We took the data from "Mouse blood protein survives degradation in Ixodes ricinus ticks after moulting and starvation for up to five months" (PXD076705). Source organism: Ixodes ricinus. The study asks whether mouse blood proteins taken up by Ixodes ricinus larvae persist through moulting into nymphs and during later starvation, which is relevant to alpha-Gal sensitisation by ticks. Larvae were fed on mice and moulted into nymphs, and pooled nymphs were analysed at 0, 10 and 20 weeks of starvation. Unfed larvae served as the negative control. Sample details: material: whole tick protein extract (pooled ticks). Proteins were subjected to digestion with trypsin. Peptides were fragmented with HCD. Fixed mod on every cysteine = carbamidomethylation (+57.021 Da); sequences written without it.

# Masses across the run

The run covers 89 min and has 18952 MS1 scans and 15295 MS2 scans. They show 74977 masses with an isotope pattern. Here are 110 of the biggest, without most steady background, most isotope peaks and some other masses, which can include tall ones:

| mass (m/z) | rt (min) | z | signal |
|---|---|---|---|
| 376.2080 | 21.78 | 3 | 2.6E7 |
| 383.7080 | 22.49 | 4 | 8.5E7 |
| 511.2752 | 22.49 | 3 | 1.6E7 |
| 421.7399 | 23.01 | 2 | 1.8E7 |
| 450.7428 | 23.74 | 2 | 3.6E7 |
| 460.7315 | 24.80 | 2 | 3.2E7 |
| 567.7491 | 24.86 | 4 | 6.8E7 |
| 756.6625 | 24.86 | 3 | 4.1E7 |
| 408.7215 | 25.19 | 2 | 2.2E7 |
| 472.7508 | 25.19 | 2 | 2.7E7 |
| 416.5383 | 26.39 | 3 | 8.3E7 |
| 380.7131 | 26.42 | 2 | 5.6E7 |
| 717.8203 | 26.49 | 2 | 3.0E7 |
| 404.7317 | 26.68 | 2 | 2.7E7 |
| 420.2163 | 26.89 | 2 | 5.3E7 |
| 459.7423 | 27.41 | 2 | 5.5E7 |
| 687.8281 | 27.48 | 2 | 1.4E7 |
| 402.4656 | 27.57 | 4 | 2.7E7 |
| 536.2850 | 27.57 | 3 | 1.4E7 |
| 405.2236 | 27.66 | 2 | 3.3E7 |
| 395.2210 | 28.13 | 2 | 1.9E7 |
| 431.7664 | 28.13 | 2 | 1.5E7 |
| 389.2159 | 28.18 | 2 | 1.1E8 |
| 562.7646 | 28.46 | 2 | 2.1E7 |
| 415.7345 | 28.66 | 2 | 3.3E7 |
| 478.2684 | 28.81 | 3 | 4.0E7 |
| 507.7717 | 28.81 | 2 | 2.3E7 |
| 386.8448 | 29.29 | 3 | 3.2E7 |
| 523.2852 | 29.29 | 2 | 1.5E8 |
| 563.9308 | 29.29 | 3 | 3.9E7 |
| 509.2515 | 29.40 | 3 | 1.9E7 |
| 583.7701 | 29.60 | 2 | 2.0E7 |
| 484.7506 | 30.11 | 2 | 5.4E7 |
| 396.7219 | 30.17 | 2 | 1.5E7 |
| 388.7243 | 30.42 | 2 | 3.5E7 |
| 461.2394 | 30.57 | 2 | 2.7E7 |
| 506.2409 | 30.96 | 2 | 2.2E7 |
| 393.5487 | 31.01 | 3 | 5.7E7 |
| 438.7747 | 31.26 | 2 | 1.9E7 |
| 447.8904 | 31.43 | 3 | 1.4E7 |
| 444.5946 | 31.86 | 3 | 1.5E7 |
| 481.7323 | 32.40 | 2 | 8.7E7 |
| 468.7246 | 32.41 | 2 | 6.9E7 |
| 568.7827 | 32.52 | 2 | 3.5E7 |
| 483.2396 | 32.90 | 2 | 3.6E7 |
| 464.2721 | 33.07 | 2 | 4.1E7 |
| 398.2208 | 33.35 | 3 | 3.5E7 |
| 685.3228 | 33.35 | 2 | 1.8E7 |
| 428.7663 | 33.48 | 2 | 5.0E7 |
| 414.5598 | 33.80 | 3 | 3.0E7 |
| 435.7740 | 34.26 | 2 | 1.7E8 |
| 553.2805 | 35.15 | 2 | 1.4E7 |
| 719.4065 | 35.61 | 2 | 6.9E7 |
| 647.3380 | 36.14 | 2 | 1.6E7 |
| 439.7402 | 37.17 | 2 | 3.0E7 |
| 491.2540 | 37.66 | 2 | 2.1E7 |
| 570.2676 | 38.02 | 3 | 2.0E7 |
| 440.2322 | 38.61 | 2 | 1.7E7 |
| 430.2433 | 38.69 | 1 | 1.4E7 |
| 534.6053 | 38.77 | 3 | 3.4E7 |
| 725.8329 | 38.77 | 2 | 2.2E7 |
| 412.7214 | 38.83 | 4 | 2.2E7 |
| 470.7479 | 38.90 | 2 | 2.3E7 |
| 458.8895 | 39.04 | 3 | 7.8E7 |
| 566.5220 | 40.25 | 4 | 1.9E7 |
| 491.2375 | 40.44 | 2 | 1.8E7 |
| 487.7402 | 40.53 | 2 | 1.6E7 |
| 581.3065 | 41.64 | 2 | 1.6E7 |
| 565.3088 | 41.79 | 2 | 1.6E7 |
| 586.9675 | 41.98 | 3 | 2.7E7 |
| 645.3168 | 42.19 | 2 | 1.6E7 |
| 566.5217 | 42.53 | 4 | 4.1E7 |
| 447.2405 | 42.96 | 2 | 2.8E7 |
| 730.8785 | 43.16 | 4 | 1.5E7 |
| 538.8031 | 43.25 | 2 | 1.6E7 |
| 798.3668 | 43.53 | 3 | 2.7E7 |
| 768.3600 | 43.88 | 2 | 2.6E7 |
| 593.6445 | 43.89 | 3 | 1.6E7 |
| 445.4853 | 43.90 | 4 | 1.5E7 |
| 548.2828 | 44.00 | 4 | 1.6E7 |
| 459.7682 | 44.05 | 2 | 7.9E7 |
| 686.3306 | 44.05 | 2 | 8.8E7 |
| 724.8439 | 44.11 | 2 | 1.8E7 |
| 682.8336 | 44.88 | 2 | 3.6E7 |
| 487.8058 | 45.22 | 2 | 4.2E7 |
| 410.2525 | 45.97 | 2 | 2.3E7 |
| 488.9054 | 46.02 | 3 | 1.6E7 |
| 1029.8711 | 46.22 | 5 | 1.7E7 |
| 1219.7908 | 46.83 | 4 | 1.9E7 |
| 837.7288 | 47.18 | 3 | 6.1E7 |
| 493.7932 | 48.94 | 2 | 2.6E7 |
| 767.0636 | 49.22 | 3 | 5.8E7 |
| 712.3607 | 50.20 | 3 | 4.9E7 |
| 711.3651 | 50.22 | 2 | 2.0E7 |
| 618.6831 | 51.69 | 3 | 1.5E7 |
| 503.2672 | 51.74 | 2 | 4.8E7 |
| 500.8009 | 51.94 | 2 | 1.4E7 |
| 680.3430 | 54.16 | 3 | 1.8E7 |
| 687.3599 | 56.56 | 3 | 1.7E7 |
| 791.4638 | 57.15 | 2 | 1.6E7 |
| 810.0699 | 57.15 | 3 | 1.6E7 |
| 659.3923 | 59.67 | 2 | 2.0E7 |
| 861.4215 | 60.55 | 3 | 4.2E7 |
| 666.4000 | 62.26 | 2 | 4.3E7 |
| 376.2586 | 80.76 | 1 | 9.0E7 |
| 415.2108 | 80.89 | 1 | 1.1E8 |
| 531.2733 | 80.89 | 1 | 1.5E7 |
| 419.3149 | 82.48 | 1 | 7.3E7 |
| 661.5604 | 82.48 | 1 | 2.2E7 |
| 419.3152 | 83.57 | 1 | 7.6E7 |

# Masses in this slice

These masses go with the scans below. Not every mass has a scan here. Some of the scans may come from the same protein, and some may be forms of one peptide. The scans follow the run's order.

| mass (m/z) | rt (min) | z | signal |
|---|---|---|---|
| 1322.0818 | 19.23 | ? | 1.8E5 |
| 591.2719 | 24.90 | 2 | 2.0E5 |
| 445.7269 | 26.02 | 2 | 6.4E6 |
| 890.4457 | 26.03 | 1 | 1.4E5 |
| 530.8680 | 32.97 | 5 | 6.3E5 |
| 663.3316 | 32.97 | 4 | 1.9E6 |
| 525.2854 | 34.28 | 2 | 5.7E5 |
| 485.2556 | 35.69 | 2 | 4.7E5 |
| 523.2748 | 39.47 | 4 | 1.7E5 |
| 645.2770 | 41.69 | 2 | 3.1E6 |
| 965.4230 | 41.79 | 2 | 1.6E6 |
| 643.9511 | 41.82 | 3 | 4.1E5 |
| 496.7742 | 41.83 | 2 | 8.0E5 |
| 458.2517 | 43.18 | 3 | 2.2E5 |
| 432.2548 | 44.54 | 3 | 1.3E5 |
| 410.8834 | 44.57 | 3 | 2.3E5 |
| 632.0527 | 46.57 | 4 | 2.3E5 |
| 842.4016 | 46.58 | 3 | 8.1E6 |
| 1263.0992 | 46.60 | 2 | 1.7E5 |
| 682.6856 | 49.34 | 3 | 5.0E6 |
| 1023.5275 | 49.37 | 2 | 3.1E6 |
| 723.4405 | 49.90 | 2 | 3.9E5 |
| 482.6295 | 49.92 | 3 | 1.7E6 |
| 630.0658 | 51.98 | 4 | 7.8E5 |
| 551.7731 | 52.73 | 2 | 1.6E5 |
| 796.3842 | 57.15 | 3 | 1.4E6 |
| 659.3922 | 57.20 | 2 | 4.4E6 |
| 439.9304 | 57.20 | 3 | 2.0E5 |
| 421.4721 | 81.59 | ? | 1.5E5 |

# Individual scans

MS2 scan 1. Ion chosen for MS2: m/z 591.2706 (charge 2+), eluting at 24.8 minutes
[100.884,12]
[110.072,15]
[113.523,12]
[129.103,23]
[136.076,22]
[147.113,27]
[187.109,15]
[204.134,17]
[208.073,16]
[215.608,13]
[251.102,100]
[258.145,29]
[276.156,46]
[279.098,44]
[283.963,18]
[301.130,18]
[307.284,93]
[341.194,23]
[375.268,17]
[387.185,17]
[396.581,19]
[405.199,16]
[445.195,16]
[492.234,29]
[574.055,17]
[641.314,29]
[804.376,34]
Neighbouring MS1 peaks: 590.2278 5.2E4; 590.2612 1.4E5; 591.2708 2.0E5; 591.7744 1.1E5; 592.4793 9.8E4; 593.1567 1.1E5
Explained peaks:
  147.11 y1
  204.13 y2
  341.19 y3
  641.31 y5
  804.38 y6
  279.10 b2
  129.10 y1-H2O
  187.11 y2-NH3
  251.10 a2
  301.13 int. YH
  110.07 Imm-H
  136.08 Imm-Y
Possible identities: {"DYVYHYHGK": "fairly confident"}
Source protein: Putative vitellogenin (A0A6B0VBT1)

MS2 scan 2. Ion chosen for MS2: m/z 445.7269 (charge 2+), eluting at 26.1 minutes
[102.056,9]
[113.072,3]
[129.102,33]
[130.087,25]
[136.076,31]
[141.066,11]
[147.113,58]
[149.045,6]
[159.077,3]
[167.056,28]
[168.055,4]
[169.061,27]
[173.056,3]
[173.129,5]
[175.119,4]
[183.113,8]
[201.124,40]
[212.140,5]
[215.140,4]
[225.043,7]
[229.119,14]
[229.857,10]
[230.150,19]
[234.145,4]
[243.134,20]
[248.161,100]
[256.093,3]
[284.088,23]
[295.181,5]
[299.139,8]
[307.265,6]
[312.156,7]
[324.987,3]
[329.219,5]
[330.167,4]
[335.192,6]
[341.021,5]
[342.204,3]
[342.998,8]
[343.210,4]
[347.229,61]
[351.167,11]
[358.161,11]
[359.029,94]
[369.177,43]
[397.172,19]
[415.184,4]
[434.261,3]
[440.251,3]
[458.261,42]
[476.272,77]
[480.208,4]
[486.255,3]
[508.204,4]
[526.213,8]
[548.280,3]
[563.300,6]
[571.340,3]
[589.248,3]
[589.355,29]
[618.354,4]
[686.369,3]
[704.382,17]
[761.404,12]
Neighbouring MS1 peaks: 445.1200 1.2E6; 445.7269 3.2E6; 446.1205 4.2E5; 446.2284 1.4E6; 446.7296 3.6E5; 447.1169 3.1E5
Explained peaks:
  147.11 y1
  248.16 y2
  347.23 y3
  476.27 y4
  589.36 y5
  295.18 y5 2+
  704.38 y6
  761.40 y7
  415.18 b4
  129.10 y1-H2O
  130.09 y1-NH3
  230.15 y2-H2O
  329.22 y3-H2O
  458.26 y4-H2O
  571.34 y5-H2O
  686.37 y6-H2O
  169.06 b2-H2O
  284.09 b3-H2O
  397.17 b4-H2O
  526.21 b5-H2O
  102.06 a1
  159.08 a2
  173.06 int. GD
  173.13 int. VT-CO
  183.11 int. VT-H2O
  201.12 int. VT
  215.14 int. LE-CO
  229.12 int. DL
  243.13 int. LE
  312.16 int. EVT-H2O
  330.17 int. EVT
  342.20 int. LEV
  358.16 int. DLE
Possible identities: {"EGDLEVTK": "confident"}
Source protein: Putative vitellogenin (A0A6B0VBT1)

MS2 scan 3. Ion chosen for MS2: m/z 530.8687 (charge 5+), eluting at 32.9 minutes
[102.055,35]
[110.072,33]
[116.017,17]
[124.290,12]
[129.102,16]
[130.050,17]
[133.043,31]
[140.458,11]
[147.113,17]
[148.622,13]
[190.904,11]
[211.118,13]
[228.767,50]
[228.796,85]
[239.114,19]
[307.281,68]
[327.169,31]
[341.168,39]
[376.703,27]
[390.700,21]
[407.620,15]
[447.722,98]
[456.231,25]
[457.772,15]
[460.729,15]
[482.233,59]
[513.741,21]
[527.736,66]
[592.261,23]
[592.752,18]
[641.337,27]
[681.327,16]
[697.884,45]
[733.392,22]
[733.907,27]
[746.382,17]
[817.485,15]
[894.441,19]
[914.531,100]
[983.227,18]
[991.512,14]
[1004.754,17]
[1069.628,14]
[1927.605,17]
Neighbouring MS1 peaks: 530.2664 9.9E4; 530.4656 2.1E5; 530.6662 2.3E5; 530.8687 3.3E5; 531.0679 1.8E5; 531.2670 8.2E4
Explained peaks:
  147.11 y1
  817.49 y8
  914.53 y9
  457.77 y9 2+
  641.34 y12 2+
  697.88 y13 2+
  733.39 y14 2+
  681.33 b6
  341.17 b6 2+
  390.70 b7 2+
  894.44 b8
  447.72 b8 2+
  527.74 b9 2+
  592.26 b10 2+
  129.10 y1-H2O
  211.12 int. TH-CO
  239.11 int. TH
  102.06 Imm-E
  110.07 Imm-H
  133.04 Imm-C(cam)
Possible identities: {"IRGHGCVNCEALETHPGLATSQIK as its M+2 isotope": "fairly confident"}
Source protein: Putative vitellogenin (A0A6B0VBT1)

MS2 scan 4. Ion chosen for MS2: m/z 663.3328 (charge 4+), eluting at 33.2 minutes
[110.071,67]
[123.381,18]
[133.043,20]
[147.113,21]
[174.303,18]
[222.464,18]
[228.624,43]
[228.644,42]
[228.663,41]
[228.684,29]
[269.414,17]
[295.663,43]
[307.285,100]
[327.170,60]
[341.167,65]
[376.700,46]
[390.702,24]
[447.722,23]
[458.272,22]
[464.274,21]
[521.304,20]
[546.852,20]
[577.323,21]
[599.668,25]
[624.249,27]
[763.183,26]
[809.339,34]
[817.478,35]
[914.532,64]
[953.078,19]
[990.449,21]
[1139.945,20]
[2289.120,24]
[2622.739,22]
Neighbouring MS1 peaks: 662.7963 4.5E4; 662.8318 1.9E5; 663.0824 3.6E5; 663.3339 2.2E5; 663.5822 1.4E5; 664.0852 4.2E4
Explained peaks:
  147.11 y1
  817.48 y8
  914.53 y9
  464.27 b4
  341.17 b6 2+
  390.70 b7 2+
  447.72 b8 2+
  110.07 Imm-H
  133.04 Imm-C(cam)
Possible identities: {"IRGHGCVNCEALETHPGLATSQIK as its M+2 isotope": "fairly confident"}
Source protein: Putative vitellogenin (A0A6B0VBT1)

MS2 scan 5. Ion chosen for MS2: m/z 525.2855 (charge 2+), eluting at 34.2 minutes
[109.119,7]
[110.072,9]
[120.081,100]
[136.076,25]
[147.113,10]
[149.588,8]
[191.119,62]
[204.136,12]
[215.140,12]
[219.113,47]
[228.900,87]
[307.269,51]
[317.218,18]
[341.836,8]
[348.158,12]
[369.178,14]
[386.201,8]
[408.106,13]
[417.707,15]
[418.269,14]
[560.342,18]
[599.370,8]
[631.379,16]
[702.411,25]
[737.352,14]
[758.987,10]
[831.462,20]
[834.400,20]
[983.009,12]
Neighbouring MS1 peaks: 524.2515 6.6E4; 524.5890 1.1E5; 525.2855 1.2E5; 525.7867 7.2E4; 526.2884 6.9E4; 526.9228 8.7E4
Explained peaks:
  147.11 y1
  204.14 y2
  317.22 y3
  418.27 y4
  560.34 y6
  631.38 y7
  702.41 y8
  831.46 y9
  219.11 b2
  348.16 b3
  191.12 a2
  215.14 int. TL
  120.08 Imm-F
Possible identities: {"FAEAAAATLGK": "confident"}
Source protein: Cytosol aminopeptidase (A0A131XNV2)

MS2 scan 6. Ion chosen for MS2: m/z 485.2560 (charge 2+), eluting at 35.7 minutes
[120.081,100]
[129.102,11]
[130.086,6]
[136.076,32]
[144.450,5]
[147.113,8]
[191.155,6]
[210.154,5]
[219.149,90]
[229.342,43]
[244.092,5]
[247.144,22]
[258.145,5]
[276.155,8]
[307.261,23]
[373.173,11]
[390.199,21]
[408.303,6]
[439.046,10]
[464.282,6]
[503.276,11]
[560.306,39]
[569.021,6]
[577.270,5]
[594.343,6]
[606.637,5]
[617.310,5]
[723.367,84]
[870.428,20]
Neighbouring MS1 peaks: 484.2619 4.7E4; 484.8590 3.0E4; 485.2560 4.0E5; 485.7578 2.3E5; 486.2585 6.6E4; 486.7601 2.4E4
Explained peaks:
  147.11 y1
  276.16 y2
  390.20 y3
  560.31 y5
  723.37 y6
  870.43 y7
  247.14 b2
  129.10 y1-H2O
  130.09 y1-NH3
  258.15 y2-H2O
  373.17 y3-NH3
  219.15 a2
  244.09 int. NE
  120.08 Imm-F
  136.08 Imm-Y
Possible identities: {"VFYGLNEK": "confident"}
Source protein: Cytosol aminopeptidase (A0A131XNV2)

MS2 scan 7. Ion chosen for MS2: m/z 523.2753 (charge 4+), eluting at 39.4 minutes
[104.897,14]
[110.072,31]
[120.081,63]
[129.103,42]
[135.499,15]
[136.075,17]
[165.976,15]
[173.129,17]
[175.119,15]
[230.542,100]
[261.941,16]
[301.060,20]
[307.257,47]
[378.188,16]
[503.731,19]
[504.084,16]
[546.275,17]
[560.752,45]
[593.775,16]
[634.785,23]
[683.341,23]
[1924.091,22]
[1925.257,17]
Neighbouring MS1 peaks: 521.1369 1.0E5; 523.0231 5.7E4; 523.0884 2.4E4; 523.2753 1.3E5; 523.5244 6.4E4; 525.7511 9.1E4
Explained peaks:
  175.12 y1
  546.28 y4
  503.73 y8 2+
  560.75 y10 2+
  110.07 Imm-H
  120.08 Imm-F
Possible identities: {"KPPVSLSLFGGHDAHGWQR as its M+1 isotope": "fairly confident"}
Source protein: Cytosol aminopeptidase (A0A131XNV2)

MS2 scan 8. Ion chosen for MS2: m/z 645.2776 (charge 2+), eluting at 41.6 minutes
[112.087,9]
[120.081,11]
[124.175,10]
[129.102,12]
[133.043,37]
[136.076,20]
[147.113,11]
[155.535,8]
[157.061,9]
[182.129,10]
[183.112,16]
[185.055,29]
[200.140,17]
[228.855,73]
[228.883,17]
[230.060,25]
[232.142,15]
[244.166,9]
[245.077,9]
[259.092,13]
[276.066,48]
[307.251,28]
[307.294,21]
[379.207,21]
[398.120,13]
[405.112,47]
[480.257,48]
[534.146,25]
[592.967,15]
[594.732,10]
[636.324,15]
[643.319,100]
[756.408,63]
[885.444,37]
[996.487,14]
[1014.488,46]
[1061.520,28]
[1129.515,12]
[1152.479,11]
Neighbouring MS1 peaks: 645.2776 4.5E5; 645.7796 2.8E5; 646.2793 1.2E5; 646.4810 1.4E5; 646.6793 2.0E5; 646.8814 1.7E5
Explained peaks:
  232.14 y2
  379.21 y3
  480.26 y4
  643.32 y5
  756.41 y6
  885.44 y7
  1014.49 y8
  1129.52 y9
  276.07 b2
  405.11 b3
  534.15 b4
  996.49 y8-H2O
  133.04 a1
  245.08 int. DE
  259.09 int. EE
  112.09 Imm-R-NH3
  120.08 Imm-F
  136.08 Imm-Y
Possible identities: {"CDEEIYTFGR": "confident"}
Source protein: Putative vitellogenin (A0A6B0VBT1)

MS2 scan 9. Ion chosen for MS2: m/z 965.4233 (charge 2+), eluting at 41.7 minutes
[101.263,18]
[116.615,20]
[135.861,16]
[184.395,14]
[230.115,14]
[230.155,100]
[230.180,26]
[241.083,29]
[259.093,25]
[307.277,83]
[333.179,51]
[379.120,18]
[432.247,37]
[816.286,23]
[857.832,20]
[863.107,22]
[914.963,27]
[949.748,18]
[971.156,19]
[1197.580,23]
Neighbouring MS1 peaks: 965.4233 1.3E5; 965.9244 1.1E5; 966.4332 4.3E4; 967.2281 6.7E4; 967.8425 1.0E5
Explained peaks:
  333.18 y3
  432.25 y4
  1197.58 y10
  259.09 b2
  241.08 b2-H2O
Possible identities: {"EESSEGNCDTLYIVGEK": "fairly confident"}
Source protein: Putative vitellogenin (A0A6B0VBT1)

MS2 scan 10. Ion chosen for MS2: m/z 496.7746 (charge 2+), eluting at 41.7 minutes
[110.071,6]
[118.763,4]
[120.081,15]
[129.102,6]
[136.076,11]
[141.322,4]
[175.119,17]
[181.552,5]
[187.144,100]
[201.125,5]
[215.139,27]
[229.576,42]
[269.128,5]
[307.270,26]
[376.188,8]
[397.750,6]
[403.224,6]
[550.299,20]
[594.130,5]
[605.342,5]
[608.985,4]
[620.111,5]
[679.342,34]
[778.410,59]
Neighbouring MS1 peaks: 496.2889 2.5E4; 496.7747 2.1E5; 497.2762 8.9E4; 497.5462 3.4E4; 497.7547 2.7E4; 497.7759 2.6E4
Explained peaks:
  175.12 y1
  550.30 y4
  679.34 y5
  778.41 y6
  215.14 b2
  187.14 a2
  376.19 int. VEF
  120.08 Imm-F
Possible identities: {"TLVEFVER": "confident"}
Source protein: Cytosol aminopeptidase (A0A131XNV2)

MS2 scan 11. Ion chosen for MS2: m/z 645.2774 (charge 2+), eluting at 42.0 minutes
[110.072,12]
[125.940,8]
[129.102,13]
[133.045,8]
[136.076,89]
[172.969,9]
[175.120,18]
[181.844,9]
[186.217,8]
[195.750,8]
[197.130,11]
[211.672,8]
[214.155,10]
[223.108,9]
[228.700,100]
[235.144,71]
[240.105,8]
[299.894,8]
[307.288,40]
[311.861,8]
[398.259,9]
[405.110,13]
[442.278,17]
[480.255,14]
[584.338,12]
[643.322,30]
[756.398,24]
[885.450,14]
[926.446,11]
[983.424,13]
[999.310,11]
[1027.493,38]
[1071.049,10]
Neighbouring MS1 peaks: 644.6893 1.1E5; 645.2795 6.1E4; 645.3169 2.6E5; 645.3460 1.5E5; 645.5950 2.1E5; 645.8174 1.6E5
Same precursor as scan 8 and at about the same time. The peaks in common include scan 8's b3, y4, y5 and y7.
Explained peaks:
  175.12 y1
  480.26 y4
  643.32 y5
  885.45 y7
  405.11 b3
  133.05 a1
  136.08 Imm-Y
Possible identities: {"CDEEIYTFGR": "confident"}
Source protein: Putative vitellogenin (A0A6B0VBT1)

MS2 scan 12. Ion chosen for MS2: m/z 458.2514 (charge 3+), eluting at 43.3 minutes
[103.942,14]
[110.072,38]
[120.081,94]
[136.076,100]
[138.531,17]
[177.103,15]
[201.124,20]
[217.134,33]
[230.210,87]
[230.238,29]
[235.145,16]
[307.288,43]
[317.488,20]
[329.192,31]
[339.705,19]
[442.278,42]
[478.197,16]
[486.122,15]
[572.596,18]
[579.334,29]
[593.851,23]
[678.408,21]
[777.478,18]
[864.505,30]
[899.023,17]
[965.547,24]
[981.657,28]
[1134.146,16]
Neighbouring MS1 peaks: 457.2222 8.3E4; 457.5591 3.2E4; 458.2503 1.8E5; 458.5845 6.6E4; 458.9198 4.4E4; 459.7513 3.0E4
Explained peaks:
  329.19 y3
  442.28 y4
  579.33 y5
  678.41 y6
  339.71 y6 2+
  777.48 y7
  864.51 y8
  965.55 y9
  110.07 Imm-H
  120.08 Imm-F
  136.08 Imm-Y
Possible identities: {"YPFTSVVHLGPR": "confident"}
Source protein: Cytosol aminopeptidase (A0A131XNV2)

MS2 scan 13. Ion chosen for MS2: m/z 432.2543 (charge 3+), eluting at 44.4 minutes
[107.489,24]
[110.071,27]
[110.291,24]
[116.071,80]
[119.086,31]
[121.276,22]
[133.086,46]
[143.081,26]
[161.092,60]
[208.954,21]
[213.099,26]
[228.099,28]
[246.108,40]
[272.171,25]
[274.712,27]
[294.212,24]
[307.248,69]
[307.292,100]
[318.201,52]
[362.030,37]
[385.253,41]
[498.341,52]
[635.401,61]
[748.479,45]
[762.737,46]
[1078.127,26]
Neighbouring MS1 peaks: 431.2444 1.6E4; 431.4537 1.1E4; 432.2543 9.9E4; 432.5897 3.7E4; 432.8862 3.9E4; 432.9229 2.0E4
Explained peaks:
  272.17 y2
  385.25 y3
  498.34 y4
  635.40 y5
  318.20 y5 2+
  748.48 y6
  161.09 a2
  228.10 int. SSA-H2O
  246.11 int. SSA
  110.07 Imm-H
Possible identities: {"STSSALLHLLPR": "fairly confident"}
Source protein: Putative lysophospholipase lipid metabolism (A0A147BHV0)

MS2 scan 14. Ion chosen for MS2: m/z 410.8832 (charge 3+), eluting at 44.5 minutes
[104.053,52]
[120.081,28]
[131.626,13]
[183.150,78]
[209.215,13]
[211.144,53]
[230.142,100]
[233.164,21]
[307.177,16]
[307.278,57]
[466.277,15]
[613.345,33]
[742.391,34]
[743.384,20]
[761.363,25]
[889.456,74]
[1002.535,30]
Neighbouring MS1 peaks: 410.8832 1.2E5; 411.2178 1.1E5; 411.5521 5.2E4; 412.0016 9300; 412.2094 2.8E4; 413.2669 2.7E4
Explained peaks:
  466.28 y3
  613.35 y4
  307.18 y4 2+
  742.39 y5
  889.46 y6
  1002.54 y7
  183.15 int. PL-CO
  211.14 int. PL
  104.05 Imm-M
  120.08 Imm-F
Possible identities: {"MPLFEFYRK": "confident"}
Source protein: Cytosol aminopeptidase (A0A131XNV2)

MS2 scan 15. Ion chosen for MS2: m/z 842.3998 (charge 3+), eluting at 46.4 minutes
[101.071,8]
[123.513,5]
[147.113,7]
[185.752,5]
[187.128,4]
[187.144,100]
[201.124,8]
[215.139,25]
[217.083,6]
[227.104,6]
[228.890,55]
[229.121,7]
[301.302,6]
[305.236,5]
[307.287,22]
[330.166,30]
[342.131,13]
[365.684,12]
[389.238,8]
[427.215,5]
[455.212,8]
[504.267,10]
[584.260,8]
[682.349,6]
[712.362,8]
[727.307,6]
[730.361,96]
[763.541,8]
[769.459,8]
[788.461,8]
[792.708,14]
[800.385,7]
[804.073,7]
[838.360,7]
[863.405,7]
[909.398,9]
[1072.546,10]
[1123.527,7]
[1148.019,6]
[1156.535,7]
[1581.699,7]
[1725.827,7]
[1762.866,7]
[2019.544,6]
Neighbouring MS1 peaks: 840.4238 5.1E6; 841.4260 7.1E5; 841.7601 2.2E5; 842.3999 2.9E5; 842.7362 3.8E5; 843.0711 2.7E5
Explained peaks:
  147.11 y1
  389.24 y3
  504.27 y4
  730.36 y6
  365.68 y6 2+
  1072.55 y9
  863.41 y15 2+
  215.14 b2
  330.17 b3
  1123.53 b10
  187.14 a2
  217.08 int. TD
  227.10 int. PE
  342.13 int. PED
  455.21 int. LPED
  584.26 int. PEDIE
  101.07 Imm-Q
Possible identities: {"TLDLEEVHDANTDTQLPEDIEK": "fairly confident"}
Source protein: Putative vitellogenin (A0A6B0VBT1)

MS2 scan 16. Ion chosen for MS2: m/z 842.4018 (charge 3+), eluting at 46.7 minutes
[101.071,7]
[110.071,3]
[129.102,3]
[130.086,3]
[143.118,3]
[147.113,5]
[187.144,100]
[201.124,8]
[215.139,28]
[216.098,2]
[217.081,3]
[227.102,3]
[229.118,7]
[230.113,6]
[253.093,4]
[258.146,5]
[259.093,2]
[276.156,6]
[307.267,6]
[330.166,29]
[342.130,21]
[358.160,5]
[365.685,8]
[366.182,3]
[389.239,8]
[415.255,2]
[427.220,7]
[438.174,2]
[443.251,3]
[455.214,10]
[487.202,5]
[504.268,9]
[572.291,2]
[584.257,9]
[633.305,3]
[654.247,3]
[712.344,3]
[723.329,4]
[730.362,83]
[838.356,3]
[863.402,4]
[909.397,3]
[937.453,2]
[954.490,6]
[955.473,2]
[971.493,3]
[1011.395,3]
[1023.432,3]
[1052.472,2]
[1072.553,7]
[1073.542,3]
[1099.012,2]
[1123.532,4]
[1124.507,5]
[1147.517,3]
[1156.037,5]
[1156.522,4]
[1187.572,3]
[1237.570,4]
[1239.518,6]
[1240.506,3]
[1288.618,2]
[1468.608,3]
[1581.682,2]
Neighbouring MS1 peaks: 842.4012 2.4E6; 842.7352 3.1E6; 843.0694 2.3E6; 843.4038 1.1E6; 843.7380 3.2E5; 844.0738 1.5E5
Same precursor as scan 15 and at about the same time. Recurring here: that scan's b10, y1, y3, y4, y6, y6 2+, y9 and y15 2+.
Explained peaks:
  147.11 y1
  276.16 y2
  389.24 y3
  504.27 y4
  633.31 y5
  730.36 y6
  365.69 y6 2+
  1072.55 y9
  1187.57 y10
  1288.62 y11
  863.40 y15 2+
  1156.04 y20 2+
  215.14 b2
  330.17 b3
  443.25 b4
  572.29 b5
  937.45 b8
  1123.53 b10
  1237.57 b11
  129.10 y1-H2O
  130.09 y1-NH3
  258.15 y2-H2O
  712.34 y6-H2O
  954.49 y8-NH3
  1147.52 y20-NH3 2+
  187.14 a2
  415.26 a4
  201.12 int. LD-CO
  216.10 int. NT
  217.08 int. TD
  227.10 int. PE
  229.12 int. LD
  230.11 int. TQ
  253.09 int. HD
  259.09 int. EE
  342.13 int. PED
  358.16 int. DLE
  438.17 int. HDAN
  455.21 int. LPED
  487.20 int. DLEE
  584.26 int. PEDIE
  101.07 Imm-Q
  110.07 Imm-H
Possible identities: {"TLDLEEVHDANTDTQLPEDIEK": "confident"}
Source protein: Putative vitellogenin (A0A6B0VBT1)

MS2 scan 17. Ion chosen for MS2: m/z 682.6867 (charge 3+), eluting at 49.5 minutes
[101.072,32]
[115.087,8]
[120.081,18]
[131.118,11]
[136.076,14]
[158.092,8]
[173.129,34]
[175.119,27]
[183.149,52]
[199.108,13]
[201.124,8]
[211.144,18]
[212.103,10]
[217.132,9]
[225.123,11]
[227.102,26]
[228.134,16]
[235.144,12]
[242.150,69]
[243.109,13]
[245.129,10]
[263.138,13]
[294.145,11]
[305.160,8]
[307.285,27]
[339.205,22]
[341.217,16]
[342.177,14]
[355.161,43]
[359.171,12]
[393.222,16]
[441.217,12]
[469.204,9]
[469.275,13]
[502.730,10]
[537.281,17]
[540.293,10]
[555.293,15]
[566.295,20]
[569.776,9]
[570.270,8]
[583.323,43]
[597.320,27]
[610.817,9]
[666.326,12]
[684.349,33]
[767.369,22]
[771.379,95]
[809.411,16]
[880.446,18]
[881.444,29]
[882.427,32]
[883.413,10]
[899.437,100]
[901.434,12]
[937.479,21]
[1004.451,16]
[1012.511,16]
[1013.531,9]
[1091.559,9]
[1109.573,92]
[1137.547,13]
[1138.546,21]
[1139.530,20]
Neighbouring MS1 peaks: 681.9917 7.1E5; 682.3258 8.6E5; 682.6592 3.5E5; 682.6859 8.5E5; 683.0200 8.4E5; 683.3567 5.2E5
Explained peaks:
  175.12 y1
  393.22 y3
  540.29 y4
  597.32 y5
  684.35 y6
  771.38 y7
  899.44 y8
  1012.51 y9
  1109.57 y10
  555.29 y10 2+
  242.15 b2
  341.22 b3
  469.28 b4
  583.32 b5
  809.41 b7
  937.48 b8
  158.09 y1-NH3
  305.16 y2-NH3
  666.33 y6-H2O
  881.44 y8-H2O
  882.43 y8-NH3
  441.22 y8-H2O 2+
  1091.56 y10-H2O
  610.82 y11-NH3 2+
  225.12 b2-NH3
  566.30 b5-NH3
  183.15 int. PL-CO
  199.11 int. PE-CO
  211.14 int. PL
  212.10 int. NP
  227.10 int. PE
  228.13 int. QV
  243.11 int. QN
  339.21 int. QPL
  342.18 int. VQN
  355.16 int. PEQ
  469.20 int. QNPE
  101.07 Imm-Q
  120.08 Imm-F
Possible identities: {"LQVQNPEQPLQSSGFAFR": "confident"}
Source protein: Putative vitellogenin (A0A6B0VBT1)

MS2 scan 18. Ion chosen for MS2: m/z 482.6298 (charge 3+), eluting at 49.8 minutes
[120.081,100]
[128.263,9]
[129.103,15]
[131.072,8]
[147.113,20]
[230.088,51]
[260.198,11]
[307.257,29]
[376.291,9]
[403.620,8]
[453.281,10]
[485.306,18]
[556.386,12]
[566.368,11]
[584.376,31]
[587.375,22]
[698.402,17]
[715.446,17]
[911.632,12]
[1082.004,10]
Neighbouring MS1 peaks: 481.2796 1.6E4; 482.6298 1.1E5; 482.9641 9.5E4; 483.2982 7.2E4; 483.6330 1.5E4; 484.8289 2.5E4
Explained peaks:
  147.11 y1
  260.20 y2
  587.38 y5
  715.45 y6
  485.31 b5
  584.38 b6
  129.10 y1-H2O
  698.40 y6-NH3
  566.37 b6-H2O
  556.39 a6
  120.08 Imm-F
Possible identities: {"KGVISVFQVDLIK": "fairly confident", "KGVLSVFQLDLVK": "doubtful"}
Another sequence also explains some of the peaks.
Source protein: Putative vitellogenin (A0A6B0VBT1)

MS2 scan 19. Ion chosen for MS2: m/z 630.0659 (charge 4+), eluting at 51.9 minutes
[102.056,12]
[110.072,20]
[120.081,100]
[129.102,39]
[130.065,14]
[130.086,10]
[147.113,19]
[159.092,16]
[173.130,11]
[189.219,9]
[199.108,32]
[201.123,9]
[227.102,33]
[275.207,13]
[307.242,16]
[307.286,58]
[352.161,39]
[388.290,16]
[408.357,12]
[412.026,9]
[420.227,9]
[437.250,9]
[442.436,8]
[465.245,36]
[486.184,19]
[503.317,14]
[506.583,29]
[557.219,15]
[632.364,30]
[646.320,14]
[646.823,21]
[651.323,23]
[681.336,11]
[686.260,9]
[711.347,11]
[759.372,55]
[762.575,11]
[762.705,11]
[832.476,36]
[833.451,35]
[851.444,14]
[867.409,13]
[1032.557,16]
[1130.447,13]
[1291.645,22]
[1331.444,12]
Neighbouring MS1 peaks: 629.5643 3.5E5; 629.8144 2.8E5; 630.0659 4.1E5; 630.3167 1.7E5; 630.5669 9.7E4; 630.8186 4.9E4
Explained peaks:
  147.11 y1
  275.21 y2
  388.29 y3
  503.32 y4
  632.36 y5
  832.48 y7
  1032.56 y9
  1291.65 y12
  646.32 y12 2+
  759.37 y14 2+
  506.58 y14 3+
  352.16 b3
  465.25 b4
  651.32 b5
  851.44 b7
  129.10 y1-H2O
  130.09 y1-NH3
  867.41 y16-H2O 2+
  437.25 a4
  173.13 int. LS-CO
  199.11 int. PE-CO
  201.12 int. LS
  227.10 int. PE
  486.18 int. PESGD
  557.22 int. PESGDA
  102.06 Imm-E
  110.07 Imm-H
  120.08 Imm-F
  159.09 Imm-W
  646.82 y12 2+ M+1
Possible identities: {"VDHLWLSFPESGDAESLEDLKK as its M+2 isotope": "confident"}
Source protein: Putative vitellogenin (A0A6B0VBT1)

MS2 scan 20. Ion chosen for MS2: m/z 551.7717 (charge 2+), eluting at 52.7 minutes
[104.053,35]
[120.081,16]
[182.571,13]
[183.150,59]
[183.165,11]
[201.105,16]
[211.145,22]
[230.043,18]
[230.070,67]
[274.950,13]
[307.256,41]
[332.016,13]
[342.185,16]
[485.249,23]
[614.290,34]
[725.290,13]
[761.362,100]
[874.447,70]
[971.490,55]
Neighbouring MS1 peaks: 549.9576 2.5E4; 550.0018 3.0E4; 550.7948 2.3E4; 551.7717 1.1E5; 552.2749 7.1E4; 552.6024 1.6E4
Compared with scan 14, this peptide measures about 128.10 Da lighter. Moved by the same mass: that scan's y4 to 485.25 (y3 here), y5 to 614.29 (y4 here), y6 to 761.36 (y5 here), y7 to 874.45 (y6 here).
Explained peaks:
  485.25 y3
  614.29 y4
  761.36 y5
  874.45 y6
  971.49 y7
  342.19 b3
  201.11 a2
  183.15 int. PL-CO
  211.15 int. PL
  104.05 Imm-M
  120.08 Imm-F
Possible identities: {"MPLFEFYR": "confident"}
Source protein: Cytosol aminopeptidase (A0A131XNV2)

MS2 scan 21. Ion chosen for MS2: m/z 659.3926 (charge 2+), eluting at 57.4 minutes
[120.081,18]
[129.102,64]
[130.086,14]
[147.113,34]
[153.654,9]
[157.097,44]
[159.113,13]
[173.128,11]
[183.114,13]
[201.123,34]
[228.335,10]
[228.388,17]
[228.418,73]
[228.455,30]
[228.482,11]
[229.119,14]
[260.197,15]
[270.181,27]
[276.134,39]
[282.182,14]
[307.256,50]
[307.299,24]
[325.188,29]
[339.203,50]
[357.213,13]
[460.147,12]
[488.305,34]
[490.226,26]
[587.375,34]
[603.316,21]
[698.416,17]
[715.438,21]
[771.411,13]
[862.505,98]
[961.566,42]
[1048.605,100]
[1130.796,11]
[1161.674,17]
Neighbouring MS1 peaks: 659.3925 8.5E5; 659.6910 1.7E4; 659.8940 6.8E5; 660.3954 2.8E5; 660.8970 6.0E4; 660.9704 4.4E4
Relative to scan 18, this peptide measures about 128.10 Da lighter. Shared peaks include that scan's y1, y2, y5 and y6. Shifted by that mass: scan 18's b5 to 357.21 (b4 here).
Explained peaks:
  147.11 y1
  260.20 y2
  488.31 y4
  587.38 y5
  715.44 y6
  862.51 y7
  961.57 y8
  1048.61 y9
  1161.67 y10
  157.10 b2
  270.18 b3
  357.21 b4
  130.09 y1-NH3
  698.42 y6-NH3
  339.20 b4-H2O
  129.10 a2
  173.13 int. IS-CO
  183.11 int. IS-H2O
  201.12 int. IS
  229.12 int. DL
  276.13 int. FQ
  490.23 int. FQVD
  120.08 Imm-F
Possible identities: {"GVISVFQVDLIK": "confident"}
Source protein: Putative vitellogenin (A0A6B0VBT1)

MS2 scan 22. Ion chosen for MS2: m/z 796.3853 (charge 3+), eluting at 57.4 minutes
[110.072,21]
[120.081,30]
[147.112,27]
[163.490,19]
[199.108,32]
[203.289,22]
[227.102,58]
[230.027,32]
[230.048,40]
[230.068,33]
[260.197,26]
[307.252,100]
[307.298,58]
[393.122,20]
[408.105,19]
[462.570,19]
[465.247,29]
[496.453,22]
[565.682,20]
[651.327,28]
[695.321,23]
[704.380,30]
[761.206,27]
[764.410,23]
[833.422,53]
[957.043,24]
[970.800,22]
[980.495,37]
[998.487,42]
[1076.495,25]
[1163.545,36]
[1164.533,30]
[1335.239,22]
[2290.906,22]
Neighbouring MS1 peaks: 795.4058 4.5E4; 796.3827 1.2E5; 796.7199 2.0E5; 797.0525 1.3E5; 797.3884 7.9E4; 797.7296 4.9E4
Explained peaks:
  147.11 y1
  260.20 y2
  704.38 y6
  833.42 y7
  1076.50 y10
  1163.55 y11
  695.32 y13 2+
  465.25 b4
  651.33 b5
  764.41 b6
  980.50 b8-H2O
  110.07 Imm-H
  120.08 Imm-F
Possible identities: {"VDHLWLSFPESGDAESLEDLK": "confident"}
Source protein: Putative vitellogenin (A0A6B0VBT1)

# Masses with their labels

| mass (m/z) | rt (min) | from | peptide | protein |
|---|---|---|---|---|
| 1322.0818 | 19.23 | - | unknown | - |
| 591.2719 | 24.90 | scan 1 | DYVYHYHGK | Putative vitellogenin (A0A6B0VBT1) |
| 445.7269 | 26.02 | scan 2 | EGDLEVTK | Putative vitellogenin (A0A6B0VBT1) |
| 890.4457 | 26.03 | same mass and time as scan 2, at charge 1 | EGDLEVTK | Putative vitellogenin (A0A6B0VBT1) |
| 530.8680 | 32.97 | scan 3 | IRGHGCVNCEALETHPGLATSQIK as its M+2 isotope | Putative vitellogenin (A0A6B0VBT1) |
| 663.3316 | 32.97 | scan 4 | IRGHGCVNCEALETHPGLATSQIK as its M+2 isotope | Putative vitellogenin (A0A6B0VBT1) |
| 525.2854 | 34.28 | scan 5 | FAEAAAATLGK | Cytosol aminopeptidase (A0A131XNV2) |
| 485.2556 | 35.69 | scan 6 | VFYGLNEK | Cytosol aminopeptidase (A0A131XNV2) |
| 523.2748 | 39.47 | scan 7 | KPPVSLSLFGGHDAHGWQR as its M+1 isotope | Cytosol aminopeptidase (A0A131XNV2) |
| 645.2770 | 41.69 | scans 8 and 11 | CDEEIYTFGR | Putative vitellogenin (A0A6B0VBT1) |
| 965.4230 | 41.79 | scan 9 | EESSEGNCDTLYIVGEK | Putative vitellogenin (A0A6B0VBT1) |
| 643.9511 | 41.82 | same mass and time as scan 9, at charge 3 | EESSEGNCDTLYIVGEK | Putative vitellogenin (A0A6B0VBT1) |
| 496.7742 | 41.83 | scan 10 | TLVEFVER | Cytosol aminopeptidase (A0A131XNV2) |
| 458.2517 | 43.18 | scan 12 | YPFTSVVHLGPR | Cytosol aminopeptidase (A0A131XNV2) |
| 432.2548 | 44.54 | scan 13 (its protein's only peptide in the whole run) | STSSALLHLLPR | Putative lysophospholipase lipid metabolism (A0A147BHV0) (rests on one peptide) |
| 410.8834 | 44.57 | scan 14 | MPLFEFYRK | Cytosol aminopeptidase (A0A131XNV2) |
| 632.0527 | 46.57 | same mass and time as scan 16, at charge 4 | TLDLEEVHDANTDTQLPEDIEK | Putative vitellogenin (A0A6B0VBT1) |
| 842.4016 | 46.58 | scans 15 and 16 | TLDLEEVHDANTDTQLPEDIEK | Putative vitellogenin (A0A6B0VBT1) |
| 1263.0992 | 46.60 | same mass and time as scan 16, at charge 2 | TLDLEEVHDANTDTQLPEDIEK | Putative vitellogenin (A0A6B0VBT1) |
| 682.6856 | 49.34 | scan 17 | LQVQNPEQPLQSSGFAFR | Putative vitellogenin (A0A6B0VBT1) |
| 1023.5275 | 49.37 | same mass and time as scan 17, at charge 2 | LQVQNPEQPLQSSGFAFR | Putative vitellogenin (A0A6B0VBT1) |
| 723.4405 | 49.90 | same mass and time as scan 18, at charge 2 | KGVISVFQVDLIK | Putative vitellogenin (A0A6B0VBT1) |
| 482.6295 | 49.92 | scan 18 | KGVISVFQVDLIK | Putative vitellogenin (A0A6B0VBT1) |
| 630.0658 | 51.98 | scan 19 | VDHLWLSFPESGDAESLEDLKK as its M+2 isotope | Putative vitellogenin (A0A6B0VBT1) |
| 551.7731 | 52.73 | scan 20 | MPLFEFYR | Cytosol aminopeptidase (A0A131XNV2) |
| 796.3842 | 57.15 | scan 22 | VDHLWLSFPESGDAESLEDLK | Putative vitellogenin (A0A6B0VBT1) |
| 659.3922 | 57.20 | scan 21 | GVISVFQVDLIK | Putative vitellogenin (A0A6B0VBT1) |
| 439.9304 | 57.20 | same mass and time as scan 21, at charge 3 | GVISVFQVDLIK | Putative vitellogenin (A0A6B0VBT1) |
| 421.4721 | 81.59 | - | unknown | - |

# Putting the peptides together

- Scans 1, 2, 3, 4, 8, 9, 11, 15, 16, 17, 18, 19, 21 and 22: 11 peptides of Putative vitellogenin (A0A6B0VBT1). These scans cover residues 23-49, 128-140, 155-179, 186-219 and 259-302 of its 393 residues.
- Scans 5, 6, 7, 10, 12, 14 and 20: 7 peptides of Cytosol aminopeptidase (A0A131XNV2). These scans cover residues 52-71, 139-157, 184-194, 398-406 and 473-480 of its 506 residues.